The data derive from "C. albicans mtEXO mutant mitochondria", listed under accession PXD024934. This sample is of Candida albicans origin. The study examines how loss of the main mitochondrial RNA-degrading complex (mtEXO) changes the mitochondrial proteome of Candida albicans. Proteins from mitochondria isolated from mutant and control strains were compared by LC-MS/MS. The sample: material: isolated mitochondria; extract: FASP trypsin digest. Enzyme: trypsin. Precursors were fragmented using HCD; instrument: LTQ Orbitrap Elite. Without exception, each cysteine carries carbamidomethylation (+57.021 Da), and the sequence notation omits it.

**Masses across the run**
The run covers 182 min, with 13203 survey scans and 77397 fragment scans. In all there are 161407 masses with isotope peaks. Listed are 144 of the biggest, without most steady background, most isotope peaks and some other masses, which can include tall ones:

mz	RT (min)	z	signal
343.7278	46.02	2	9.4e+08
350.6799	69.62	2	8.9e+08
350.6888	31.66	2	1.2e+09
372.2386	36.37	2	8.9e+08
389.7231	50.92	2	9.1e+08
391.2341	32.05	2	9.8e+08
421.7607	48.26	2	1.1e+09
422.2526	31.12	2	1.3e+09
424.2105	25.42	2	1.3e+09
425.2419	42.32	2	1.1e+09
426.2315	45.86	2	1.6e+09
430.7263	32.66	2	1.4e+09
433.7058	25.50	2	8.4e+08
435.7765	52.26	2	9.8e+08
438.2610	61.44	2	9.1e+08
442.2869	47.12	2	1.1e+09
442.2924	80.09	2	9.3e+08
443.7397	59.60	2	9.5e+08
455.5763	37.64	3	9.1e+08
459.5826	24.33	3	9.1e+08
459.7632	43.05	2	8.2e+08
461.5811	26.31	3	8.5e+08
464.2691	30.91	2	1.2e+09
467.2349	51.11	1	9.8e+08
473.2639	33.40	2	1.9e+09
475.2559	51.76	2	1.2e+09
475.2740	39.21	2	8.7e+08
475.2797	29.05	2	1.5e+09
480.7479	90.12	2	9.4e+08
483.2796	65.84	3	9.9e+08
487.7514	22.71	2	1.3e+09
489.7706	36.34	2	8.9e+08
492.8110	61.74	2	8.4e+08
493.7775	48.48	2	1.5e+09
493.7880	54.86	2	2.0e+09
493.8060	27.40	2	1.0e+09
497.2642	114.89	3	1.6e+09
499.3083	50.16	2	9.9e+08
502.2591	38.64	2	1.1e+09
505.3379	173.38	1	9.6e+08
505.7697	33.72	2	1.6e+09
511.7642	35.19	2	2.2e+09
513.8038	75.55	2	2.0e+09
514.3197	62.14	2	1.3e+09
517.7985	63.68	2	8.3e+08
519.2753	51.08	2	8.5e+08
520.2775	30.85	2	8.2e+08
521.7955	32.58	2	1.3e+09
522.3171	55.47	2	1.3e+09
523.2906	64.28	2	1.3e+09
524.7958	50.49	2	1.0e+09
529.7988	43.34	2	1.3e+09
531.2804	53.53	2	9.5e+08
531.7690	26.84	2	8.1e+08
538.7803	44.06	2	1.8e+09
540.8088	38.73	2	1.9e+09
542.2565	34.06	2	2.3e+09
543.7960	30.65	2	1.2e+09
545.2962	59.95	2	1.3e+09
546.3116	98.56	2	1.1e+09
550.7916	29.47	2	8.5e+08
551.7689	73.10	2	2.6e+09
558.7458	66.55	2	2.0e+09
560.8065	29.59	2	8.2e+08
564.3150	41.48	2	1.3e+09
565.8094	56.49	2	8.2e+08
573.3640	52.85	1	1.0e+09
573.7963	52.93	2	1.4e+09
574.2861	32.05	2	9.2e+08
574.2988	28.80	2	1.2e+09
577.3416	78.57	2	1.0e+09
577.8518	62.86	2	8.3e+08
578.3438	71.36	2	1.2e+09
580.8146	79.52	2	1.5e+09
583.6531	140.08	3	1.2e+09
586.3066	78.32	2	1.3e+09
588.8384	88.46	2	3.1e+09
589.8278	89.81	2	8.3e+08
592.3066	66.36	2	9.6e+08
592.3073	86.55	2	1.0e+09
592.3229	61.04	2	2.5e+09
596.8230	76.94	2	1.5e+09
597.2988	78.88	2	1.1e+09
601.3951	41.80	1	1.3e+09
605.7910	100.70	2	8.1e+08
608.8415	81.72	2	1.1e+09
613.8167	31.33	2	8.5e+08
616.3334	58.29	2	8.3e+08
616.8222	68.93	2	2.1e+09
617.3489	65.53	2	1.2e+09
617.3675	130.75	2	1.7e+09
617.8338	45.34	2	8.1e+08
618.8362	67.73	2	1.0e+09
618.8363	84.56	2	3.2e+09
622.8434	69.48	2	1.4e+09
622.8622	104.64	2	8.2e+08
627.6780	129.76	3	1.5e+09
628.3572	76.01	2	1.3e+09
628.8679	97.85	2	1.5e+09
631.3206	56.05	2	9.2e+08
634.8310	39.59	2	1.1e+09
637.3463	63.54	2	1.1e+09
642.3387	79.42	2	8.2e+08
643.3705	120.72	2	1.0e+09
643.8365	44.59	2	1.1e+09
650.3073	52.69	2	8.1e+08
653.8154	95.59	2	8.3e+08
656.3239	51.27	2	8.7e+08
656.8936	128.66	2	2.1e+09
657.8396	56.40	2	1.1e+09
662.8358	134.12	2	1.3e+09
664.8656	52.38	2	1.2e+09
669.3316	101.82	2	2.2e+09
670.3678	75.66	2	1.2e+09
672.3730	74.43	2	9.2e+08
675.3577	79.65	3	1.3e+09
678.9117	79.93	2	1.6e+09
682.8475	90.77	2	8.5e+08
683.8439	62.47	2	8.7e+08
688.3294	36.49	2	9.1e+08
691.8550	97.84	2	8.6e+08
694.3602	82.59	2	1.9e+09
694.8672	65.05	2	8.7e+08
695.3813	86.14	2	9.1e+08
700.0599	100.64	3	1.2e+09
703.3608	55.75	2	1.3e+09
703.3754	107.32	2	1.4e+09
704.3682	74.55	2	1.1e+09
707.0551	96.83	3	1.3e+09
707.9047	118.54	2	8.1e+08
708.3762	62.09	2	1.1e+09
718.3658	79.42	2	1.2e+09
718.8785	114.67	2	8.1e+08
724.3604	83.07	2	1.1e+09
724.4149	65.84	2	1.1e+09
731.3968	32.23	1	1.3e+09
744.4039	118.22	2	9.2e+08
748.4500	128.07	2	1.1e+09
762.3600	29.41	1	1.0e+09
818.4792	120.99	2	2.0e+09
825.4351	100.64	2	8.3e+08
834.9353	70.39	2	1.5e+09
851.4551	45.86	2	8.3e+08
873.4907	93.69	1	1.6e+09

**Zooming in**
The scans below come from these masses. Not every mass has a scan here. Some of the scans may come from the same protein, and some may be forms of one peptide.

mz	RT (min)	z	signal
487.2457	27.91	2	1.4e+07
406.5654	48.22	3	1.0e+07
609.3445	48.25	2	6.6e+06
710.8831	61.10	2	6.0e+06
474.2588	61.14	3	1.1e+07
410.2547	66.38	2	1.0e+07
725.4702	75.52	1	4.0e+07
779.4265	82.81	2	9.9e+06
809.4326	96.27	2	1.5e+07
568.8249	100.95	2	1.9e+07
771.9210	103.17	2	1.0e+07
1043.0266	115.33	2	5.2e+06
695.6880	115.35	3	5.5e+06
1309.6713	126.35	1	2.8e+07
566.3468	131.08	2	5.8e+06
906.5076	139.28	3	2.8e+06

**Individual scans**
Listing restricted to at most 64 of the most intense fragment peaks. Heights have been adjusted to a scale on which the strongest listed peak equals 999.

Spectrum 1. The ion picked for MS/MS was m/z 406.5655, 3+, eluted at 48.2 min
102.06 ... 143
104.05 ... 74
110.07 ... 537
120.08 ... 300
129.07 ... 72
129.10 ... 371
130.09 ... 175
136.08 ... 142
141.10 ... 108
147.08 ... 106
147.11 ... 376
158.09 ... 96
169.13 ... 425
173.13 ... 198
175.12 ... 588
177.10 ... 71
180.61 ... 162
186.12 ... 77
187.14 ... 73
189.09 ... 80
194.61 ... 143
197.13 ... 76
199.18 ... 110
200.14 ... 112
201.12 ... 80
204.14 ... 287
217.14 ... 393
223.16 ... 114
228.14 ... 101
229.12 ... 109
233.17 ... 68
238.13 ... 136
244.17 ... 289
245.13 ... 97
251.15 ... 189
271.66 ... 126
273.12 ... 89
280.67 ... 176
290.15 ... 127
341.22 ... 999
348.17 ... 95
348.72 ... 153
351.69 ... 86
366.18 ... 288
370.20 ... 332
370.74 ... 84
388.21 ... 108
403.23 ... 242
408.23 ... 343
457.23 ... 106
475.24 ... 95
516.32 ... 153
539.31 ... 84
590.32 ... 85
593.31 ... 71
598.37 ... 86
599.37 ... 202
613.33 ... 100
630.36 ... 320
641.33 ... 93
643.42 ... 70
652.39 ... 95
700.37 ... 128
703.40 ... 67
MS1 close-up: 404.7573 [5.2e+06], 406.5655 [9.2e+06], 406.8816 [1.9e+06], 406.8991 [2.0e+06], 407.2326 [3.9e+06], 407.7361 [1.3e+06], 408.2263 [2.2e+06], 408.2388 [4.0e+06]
Peptide candidates: {"HIHSINLLDR": "99%"}
Source protein: Dap2p (DAP2, A0A1D8PNK0)
Fragment assignments: 175.12: y1 +R | 290.15: y2 +D | 403.23: y3 +L | 516.32: y4 +L | 630.36: y5 +N | 251.15: b2 +HI | 388.21: b3 +H | 194.61: b3^2+ | 238.13: b4^2+ +S | 351.69: b6^2+ +IN | 158.09: y1-17 | 273.12: y2-17 | 613.33: y5-17 | 370.20: b3-18 | 457.23: b4-18 | 229.12: b4-18^2+ | 223.16: a2 | 341.22: int(INL) | 110.07: immonium H

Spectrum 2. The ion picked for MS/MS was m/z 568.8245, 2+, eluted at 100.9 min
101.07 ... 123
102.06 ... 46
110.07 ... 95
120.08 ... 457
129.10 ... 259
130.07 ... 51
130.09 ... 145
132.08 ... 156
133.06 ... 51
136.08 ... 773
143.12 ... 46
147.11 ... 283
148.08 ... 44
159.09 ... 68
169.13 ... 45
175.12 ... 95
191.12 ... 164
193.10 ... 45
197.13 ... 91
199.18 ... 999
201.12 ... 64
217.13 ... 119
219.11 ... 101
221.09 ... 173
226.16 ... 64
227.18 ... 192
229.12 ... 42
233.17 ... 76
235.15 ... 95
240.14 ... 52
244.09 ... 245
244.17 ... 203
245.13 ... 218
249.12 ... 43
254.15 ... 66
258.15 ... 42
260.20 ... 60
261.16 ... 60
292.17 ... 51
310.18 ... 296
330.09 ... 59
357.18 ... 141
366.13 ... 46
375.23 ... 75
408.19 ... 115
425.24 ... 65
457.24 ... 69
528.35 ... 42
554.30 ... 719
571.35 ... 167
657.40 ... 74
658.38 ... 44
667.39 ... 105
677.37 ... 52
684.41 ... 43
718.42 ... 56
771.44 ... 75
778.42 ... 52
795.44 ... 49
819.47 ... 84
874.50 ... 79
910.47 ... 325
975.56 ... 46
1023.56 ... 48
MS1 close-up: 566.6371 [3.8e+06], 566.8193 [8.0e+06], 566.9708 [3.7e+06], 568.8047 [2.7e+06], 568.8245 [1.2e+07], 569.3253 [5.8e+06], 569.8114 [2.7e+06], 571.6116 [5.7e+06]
Peptide candidates: {"LIDQLPFYK": "99%"}
Source protein: XPG-I domain-containing protein (CAALFM_C403290WA, A0A1D8PLT5)
Fragment assignments: 147.11: y1 +K | 310.18: y2 +Y | 457.24: y3 +F | 554.30: y4 +P | 667.39: y5 +L | 795.44: y6 +Q | 910.47: y7 +D | 1023.56: y8 +I | 227.18: b2 +LI | 129.10: y1-18 | 130.09: y1-17 | 292.17: y2-18 | 778.42: y6-17 | 199.18: a2 | 201.12: int(ID-28) | 217.13: int(PF-28) | 229.12: int(ID) | 244.09: int(DQ) | 245.13: int(PF) | 357.18: int(IDQ) | 408.19: int(PFY) | 101.07: immonium Q | 120.08: immonium F | 136.08: immonium Y

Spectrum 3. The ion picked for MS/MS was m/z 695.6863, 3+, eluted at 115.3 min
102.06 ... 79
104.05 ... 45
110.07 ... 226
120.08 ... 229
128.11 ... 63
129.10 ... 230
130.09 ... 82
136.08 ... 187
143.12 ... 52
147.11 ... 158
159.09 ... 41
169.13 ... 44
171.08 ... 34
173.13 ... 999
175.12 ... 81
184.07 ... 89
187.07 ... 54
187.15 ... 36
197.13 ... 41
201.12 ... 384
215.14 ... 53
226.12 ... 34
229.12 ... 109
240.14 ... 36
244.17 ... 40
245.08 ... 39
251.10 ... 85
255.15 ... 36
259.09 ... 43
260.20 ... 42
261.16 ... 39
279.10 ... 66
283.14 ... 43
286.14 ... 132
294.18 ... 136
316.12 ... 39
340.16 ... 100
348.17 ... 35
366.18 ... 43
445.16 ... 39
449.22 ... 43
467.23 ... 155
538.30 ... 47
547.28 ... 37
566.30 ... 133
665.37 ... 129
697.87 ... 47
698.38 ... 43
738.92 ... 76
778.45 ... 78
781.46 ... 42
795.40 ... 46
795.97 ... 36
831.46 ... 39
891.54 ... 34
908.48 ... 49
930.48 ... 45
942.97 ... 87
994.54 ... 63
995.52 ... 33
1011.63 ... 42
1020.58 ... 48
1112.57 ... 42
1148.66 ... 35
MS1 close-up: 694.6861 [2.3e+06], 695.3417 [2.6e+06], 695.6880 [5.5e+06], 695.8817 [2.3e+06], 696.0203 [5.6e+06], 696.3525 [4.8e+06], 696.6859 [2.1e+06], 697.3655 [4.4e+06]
Peptide candidates: {"SIADEEYEKELIGNSIFK": "90%"}
Source protein: Dap2p (DAP2, A0A1D8PNK0)
Fragment assignments: 147.11: y1 +K | 294.18: y2 +F | 665.37: y6 | 778.45: y7 +I | 891.54: y8 +L | 1020.58: y9 +E | 1148.66: y10 +K | 942.97: y16^2+ | 201.12: b2 +SI | 129.10: y1-18 | 130.09: y1-17 | 173.13: a2 | 244.17: a3 | 187.07: int(AD) | 245.08: int(DE) | 259.09: int(EE) | 261.16: int(IF) | 316.12: int(ADE) | 445.16: int(ADEE) | 102.06: immonium E | 120.08: immonium F | 136.08: immonium Y

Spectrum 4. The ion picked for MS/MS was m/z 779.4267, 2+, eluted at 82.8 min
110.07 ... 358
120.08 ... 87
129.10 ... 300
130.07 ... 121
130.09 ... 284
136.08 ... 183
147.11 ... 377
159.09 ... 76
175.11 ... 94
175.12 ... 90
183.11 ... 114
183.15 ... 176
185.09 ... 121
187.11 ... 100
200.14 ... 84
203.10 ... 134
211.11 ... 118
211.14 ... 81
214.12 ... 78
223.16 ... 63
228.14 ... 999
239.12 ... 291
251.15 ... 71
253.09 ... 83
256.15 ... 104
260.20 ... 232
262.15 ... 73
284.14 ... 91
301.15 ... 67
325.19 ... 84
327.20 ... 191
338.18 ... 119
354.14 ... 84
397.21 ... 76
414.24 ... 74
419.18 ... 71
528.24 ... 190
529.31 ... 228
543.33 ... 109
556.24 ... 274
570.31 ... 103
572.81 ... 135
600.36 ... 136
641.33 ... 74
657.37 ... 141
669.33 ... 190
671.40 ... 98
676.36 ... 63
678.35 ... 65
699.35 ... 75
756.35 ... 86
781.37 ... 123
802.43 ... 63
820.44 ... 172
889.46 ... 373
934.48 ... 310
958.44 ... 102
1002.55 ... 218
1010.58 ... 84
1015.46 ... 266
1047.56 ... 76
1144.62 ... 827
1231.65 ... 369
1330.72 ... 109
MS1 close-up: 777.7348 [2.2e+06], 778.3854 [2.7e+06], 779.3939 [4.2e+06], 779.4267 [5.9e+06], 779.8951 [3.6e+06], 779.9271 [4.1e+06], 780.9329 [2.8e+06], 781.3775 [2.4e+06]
Peptide candidates: {"LNVSPINYQGPISR": "99%"}
Source protein: XPG-I domain-containing protein (CAALFM_C403290WA, A0A1D8PLT5)
Fragment assignments: 175.12: y1 +R | 262.15: y2 +S | 529.31: y5 +GPI | 657.37: y6 +Q | 820.44: y7 +Y | 934.48: y8 +N | 1047.56: y9 +I | 1144.62: y10 +P | 572.81: y10^2+ | 1231.65: y11 +S | 1330.72: y12 +V | 228.14: b2 +LN | 327.20: b3 +V | 414.24: b4 +S | 211.11: b2-17 | 397.21: b4-17 | 200.14: a2 | 301.15: int(NVS) | 325.19: int(PIN) | 136.08: immonium Y

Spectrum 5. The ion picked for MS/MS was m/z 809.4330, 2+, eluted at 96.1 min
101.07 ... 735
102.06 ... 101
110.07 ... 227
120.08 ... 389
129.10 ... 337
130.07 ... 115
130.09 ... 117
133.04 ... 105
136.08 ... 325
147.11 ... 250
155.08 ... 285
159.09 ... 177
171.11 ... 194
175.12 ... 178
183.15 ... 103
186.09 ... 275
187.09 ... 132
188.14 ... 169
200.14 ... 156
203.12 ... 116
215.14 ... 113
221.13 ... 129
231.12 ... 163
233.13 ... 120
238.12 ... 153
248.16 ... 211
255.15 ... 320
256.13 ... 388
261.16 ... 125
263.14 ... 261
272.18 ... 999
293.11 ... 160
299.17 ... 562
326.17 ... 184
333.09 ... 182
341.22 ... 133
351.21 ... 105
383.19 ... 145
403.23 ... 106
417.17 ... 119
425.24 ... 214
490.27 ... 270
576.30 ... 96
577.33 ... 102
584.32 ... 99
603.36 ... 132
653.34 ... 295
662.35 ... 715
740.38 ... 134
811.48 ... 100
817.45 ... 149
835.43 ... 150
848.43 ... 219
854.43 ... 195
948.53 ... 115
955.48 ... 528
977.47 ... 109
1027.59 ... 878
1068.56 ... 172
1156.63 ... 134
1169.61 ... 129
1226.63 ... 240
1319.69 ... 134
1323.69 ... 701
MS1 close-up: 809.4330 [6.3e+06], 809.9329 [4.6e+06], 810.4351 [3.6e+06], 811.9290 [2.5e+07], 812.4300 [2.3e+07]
Peptide candidates: {"LGQYEPIDVISAANK": "99%"}
Source protein: Dap2p (DAP2, A0A1D8PNK0)
Fragment assignments: 147.11: y1 +K | 261.16: y2 +N | 403.23: y4 +AA | 490.27: y5 +S | 603.36: y6 +I | 817.45: y8 +DV | 1027.59: y10 +PI | 1156.63: y11 +E | 1319.69: y12 +Y | 171.11: b2 +LG | 299.17: b3 +Q | 129.10: y1-18 | 130.09: y1-17 | 326.17: int(PID) | 425.24: int(PIDV) | 101.07: immonium Q | 102.06: immonium E | 136.08: immonium Y

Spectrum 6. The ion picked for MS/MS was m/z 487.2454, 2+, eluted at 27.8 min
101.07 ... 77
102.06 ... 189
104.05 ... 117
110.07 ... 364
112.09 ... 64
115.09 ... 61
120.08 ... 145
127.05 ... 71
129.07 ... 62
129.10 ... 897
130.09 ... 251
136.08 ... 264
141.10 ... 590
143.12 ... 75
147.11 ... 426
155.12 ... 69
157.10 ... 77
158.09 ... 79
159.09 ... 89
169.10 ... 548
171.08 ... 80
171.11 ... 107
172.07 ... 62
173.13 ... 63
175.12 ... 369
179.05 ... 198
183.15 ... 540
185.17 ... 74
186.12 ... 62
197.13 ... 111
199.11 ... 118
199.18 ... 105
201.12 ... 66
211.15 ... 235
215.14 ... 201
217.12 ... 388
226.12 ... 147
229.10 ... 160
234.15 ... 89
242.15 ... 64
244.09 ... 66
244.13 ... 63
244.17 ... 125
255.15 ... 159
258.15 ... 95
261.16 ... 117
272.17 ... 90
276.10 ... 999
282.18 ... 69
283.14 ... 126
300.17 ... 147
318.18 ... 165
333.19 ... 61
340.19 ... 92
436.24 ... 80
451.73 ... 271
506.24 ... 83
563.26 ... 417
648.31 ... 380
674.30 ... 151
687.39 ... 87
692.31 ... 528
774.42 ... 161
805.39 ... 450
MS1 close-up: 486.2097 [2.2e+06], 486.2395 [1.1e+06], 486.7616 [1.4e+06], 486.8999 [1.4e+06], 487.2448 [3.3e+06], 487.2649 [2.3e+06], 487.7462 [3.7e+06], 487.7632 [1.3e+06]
Peptide candidates: {"APLEGGMGNK": "99%"}
Source protein: XPG-I domain-containing protein (CAALFM_C403290WA, A0A1D8PLT5)
Fragment assignments: 147.11: y1 +K | 261.16: y2 +N | 318.18: y3 +G | 506.24: y5 +GM | 563.26: y6 +G | 692.31: y7 +E | 805.39: y8 +L | 451.73: y9^2+ +P | 169.10: b2 +AP | 282.18: b3 +L | 129.10: y1-18 | 130.09: y1-17 | 244.13: y2-17 | 300.17: y3-18 | 674.30: y7-18 | 141.10: a2 | 244.09: int(EGG) | 340.19: int(PLE) | 102.06: immonium E | 104.05: immonium M

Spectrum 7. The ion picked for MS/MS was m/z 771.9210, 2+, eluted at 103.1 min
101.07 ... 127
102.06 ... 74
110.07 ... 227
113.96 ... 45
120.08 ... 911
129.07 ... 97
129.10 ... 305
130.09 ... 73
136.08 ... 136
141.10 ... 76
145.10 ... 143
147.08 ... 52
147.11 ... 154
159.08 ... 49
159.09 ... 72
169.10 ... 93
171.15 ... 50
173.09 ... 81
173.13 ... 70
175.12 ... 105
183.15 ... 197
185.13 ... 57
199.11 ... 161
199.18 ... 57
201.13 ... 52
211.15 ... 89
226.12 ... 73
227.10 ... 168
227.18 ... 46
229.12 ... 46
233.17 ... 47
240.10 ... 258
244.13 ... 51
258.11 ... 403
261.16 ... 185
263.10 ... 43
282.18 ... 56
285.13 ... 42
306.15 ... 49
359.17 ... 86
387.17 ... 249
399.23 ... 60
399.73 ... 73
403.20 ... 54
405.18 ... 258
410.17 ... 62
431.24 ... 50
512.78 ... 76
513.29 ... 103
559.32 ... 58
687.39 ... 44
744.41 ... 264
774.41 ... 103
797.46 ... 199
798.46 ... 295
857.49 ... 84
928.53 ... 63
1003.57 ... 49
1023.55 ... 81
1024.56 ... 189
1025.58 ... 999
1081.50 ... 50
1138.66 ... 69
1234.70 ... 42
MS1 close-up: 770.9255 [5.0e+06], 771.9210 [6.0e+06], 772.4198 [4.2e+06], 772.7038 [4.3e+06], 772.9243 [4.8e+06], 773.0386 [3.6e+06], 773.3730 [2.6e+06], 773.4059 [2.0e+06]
Peptide candidates: {"EQFLPAIGGAPSSLR": "99%"}
Source protein: XPG-I domain-containing protein (CAALFM_C403290WA, A0A1D8PLT5)
Fragment assignments: 175.12: y1 +R | 559.32: y5 | 687.39: y7 +GA | 744.41: y8 +G | 857.49: y9 +I | 928.53: y10 +A | 1025.58: y11 +P | 513.29: y11^2+ | 1138.66: y12 +L | 258.11: b2 +EQ | 405.18: b3 +F | 240.10: b2-18 | 387.17: b3-18 | 102.06: a1 | 129.07: int(GA) | 141.10: int(PA-28) | 169.10: int(PA) | 173.13: int(SL-28) | 183.15: int(LP-28) | 185.13: int(AI) | 201.13: int(SL) | 211.15: int(LP) | 226.12: int(GAP) | 282.18: int(LPA) | 101.07: immonium Q | 120.08: immonium F

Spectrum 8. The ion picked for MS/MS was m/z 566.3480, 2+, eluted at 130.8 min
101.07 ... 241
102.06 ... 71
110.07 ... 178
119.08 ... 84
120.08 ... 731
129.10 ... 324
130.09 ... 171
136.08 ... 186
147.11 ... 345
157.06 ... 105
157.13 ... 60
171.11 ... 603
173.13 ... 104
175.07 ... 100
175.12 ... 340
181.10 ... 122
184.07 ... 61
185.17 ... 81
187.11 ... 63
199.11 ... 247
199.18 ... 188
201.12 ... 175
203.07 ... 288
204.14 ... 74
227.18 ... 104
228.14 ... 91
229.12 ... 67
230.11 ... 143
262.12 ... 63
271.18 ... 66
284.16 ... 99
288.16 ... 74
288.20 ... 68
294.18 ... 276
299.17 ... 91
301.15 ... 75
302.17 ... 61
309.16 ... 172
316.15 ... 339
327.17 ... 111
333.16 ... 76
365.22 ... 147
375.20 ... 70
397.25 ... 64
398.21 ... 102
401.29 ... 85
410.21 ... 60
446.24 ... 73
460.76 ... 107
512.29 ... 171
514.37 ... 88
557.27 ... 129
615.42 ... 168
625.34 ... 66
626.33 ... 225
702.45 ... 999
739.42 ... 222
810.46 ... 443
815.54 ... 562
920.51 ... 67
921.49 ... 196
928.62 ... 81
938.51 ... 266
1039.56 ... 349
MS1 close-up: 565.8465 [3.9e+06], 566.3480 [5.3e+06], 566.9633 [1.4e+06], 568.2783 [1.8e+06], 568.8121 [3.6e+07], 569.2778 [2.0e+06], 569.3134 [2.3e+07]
Peptide candidates: {"SDIISTILLR selected as M+1": "99%"}
Source protein: XPG-I domain-containing protein (CAALFM_C403290WA, A0A1D8PLT5)
Fragment assignments: 175.12: y1 +R | 288.20: y2 +L | 401.29: y3 +L | 514.37: y4 +I | 615.42: y5 +T | 702.45: y6 +S | 815.54: y7 +I | 928.62: y8 +I | 203.07: b2 +SD | 316.15: b3 +I | 271.18: y2-17 | 175.07: a2 | 288.16: a3 | 284.16: int(IST-18) | 302.17: int(IST)

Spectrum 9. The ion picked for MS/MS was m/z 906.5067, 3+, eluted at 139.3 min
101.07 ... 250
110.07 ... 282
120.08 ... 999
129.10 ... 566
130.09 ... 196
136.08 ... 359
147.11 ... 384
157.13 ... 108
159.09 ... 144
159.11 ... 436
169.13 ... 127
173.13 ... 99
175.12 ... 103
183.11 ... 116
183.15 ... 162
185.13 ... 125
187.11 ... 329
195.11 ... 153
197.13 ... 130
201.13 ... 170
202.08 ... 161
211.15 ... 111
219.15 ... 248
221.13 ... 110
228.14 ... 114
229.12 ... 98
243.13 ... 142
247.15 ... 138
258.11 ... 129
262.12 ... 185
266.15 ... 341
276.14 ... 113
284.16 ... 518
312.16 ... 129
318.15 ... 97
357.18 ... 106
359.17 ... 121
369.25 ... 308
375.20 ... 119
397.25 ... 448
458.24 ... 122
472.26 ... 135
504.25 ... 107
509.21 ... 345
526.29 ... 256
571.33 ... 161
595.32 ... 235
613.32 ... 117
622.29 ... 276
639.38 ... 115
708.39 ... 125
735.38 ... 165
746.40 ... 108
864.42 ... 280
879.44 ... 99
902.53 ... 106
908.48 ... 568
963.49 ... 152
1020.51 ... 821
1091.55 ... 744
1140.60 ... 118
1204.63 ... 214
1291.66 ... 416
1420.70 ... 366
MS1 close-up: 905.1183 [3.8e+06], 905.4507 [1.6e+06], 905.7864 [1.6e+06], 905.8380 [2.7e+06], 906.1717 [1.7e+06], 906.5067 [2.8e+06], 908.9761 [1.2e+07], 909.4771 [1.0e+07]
Peptide candidates: {"VFQEFNIKPIFVISGLHTQLEQK selected as M+2": "55%"}
Source protein: XPG-I domain-containing protein (CAALFM_C403290WA, A0A1D8PLT5), if the peptide is right
Fragment assignments: 147.11: y1 +K | 746.40: y6 | 1140.60: y10 | 247.15: b2 +VF | 375.20: b3 +Q | 504.25: b4 +E | 129.10: y1-18 | 130.09: y1-17 | 219.15: a2 | 101.07: immonium Q | 110.07: immonium H | 120.08: immonium F

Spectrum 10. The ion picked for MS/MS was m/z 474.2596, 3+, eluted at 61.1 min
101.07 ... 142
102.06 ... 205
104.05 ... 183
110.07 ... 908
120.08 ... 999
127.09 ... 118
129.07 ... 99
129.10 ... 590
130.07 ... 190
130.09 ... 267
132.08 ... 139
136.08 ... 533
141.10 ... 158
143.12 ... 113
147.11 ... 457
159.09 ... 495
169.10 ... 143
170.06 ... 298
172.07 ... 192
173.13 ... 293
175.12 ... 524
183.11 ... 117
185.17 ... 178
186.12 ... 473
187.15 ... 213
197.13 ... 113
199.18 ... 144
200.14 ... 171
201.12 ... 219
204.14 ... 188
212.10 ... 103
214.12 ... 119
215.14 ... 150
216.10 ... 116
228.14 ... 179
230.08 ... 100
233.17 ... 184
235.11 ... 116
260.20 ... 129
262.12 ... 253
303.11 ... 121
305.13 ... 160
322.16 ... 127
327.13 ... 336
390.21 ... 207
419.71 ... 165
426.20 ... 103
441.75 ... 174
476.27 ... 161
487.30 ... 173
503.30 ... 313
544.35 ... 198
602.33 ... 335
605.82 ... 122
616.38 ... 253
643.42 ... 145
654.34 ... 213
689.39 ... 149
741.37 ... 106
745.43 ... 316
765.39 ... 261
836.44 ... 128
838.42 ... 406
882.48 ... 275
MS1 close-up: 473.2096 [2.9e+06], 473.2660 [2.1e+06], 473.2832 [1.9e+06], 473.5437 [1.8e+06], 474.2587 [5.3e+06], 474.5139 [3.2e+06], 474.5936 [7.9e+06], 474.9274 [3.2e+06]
Peptide candidates: {"IPNDVHEIISQR": "99%"}
Source protein: XPG-I domain-containing protein (CAALFM_C403290WA, A0A1D8PLT5)
Fragment assignments: 175.12: y1 +R | 390.21: y3 +SQ | 503.30: y4 +I | 616.38: y5 +I | 745.43: y6 +E | 882.48: y7 +H | 441.75: y7^2+ | 605.82: y10^2+ +NDV | 654.34: y11^2+ +P | 327.13: int(PND) | 426.20: int(PNDV) | 101.07: immonium Q | 102.06: immonium E | 110.07: immonium H

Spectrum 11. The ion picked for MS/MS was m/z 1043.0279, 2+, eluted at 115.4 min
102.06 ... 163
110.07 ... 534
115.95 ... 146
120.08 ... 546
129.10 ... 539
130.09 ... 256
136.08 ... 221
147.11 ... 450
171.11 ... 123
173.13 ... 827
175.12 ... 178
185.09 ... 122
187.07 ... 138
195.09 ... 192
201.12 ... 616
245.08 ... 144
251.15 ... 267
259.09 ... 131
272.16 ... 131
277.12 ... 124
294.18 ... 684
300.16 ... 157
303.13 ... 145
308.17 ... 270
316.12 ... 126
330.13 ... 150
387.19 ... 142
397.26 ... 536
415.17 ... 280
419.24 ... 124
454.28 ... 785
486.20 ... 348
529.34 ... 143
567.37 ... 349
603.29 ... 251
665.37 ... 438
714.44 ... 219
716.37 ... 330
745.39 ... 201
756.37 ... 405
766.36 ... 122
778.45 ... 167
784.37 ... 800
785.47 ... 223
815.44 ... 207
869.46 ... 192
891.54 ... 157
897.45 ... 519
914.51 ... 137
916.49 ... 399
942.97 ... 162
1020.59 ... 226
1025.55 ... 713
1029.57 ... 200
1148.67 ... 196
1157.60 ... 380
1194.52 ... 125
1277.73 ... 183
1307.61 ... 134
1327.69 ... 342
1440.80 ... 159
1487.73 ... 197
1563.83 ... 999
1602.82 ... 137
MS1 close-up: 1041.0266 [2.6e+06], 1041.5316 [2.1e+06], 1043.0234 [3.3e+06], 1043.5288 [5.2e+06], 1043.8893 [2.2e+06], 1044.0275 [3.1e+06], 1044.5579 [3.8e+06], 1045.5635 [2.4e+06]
The same neutral mass as scan 3, at another charge and at about the same time. Recurring here: that scan's y1, y2, y6, y7, y8, y9, y10 and y16^2+.
Peptide candidates: {"SIADEEYEKELIGNSIFK": "99%"}
Source protein: Dap2p (DAP2, A0A1D8PNK0)
Fragment assignments: 147.11: y1 +K | 294.18: y2 +F | 665.37: y6 | 778.45: y7 +I | 891.54: y8 +L | 1020.59: y9 +E | 1148.67: y10 +K | 1277.73: y11 +E | 1440.80: y12 +Y | 942.97: y16^2+ | 201.12: b2 +SI | 272.16: b3 +A | 387.19: b4 +D | 1194.52: b10 | 1307.61: b11 +L | 129.10: y1-18 | 130.09: y1-17 | 173.13: a2 | 300.16: int(IAD) | 316.12: int(ADE) | 102.06: immonium E | 120.08: immonium F | 136.08: immonium Y

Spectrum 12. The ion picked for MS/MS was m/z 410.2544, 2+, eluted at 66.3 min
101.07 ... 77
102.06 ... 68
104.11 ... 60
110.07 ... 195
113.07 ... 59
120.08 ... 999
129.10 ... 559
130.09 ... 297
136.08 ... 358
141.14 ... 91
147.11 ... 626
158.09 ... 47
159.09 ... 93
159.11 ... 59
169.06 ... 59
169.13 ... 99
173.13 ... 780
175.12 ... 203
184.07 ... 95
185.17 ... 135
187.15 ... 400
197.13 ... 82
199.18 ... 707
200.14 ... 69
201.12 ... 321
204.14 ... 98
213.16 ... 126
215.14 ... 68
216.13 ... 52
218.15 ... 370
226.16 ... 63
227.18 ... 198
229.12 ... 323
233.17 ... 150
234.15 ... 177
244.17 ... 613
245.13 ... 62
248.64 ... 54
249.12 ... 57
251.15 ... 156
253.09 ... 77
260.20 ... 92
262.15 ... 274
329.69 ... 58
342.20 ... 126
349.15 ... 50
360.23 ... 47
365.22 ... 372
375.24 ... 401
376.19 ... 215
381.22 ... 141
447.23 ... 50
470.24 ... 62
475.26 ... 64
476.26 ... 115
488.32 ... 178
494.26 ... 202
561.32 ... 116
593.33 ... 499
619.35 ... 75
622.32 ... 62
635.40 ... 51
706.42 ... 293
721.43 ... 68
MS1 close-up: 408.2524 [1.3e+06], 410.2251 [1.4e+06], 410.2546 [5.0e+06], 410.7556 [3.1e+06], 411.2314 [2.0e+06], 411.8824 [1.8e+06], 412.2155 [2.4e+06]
Peptide candidates: {"ILVEFAK": "99%"}
Source protein: XPG-I domain-containing protein (CAALFM_C403290WA, A0A1D8PLT5)
Fragment assignments: 147.11: y1 +K | 218.15: y2 +A | 365.22: y3 +F | 494.26: y4 +E | 593.33: y5 +V | 706.42: y6 +L | 227.18: b2 +IL | 129.10: y1-18 | 130.09: y1-17 | 200.14: y2-18 | 201.12: y2-17 | 476.26: y4-18 | 199.18: a2 | 342.20: int(LVE) | 376.19: int(VEF) | 447.23: int(VEFA) | 102.06: immonium E | 120.08: immonium F

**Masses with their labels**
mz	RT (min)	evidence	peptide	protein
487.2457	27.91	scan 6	APLEGGMGNK	XPG-I domain-containing protein (A0A1D8PLT5)
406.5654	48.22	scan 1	HIHSINLLDR	DAP2
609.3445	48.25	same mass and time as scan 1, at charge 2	HIHSINLLDR	DAP2
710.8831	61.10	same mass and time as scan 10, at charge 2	IPNDVHEIISQR	XPG-I domain-containing protein (A0A1D8PLT5)
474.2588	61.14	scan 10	IPNDVHEIISQR	XPG-I domain-containing protein (A0A1D8PLT5)
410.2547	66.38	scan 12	ILVEFAK	XPG-I domain-containing protein (A0A1D8PLT5)
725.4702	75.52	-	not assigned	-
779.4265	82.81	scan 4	LNVSPINYQGPISR	XPG-I domain-containing protein (A0A1D8PLT5)
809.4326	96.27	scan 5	LGQYEPIDVISAANK	DAP2
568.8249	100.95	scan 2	LIDQLPFYK	XPG-I domain-containing protein (A0A1D8PLT5)
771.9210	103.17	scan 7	EQFLPAIGGAPSSLR	XPG-I domain-containing protein (A0A1D8PLT5)
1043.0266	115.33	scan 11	SIADEEYEKELIGNSIFK	DAP2
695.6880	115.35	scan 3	SIADEEYEKELIGNSIFK	DAP2
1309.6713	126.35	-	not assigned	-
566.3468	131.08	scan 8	SDIISTILLR selected as M+1	XPG-I domain-containing protein (A0A1D8PLT5)
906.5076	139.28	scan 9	VFQEFNIKPIFVISGLHTQLEQK selected as M+2 (uncertain)	XPG-I domain-containing protein (A0A1D8PLT5), if the peptide is right

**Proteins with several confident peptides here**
- Scans 1, 3, 5 and 11: 3 peptides of Dap2p (DAP2, A0A1D8PNK0). These scans cover residues 142-159, 487-496 and 667-681 of its 838 residues.
- Scans 2, 4, 6, 7, 8, 10 and 12: 7 peptides of XPG-I domain-containing protein (CAALFM_C403290WA, A0A1D8PLT5). These scans cover residues 46-60, 431-442, 473-482, 583-592, 612-618, 712-725 and 774-782 of its 898 residues. Scan 9 may belong here too.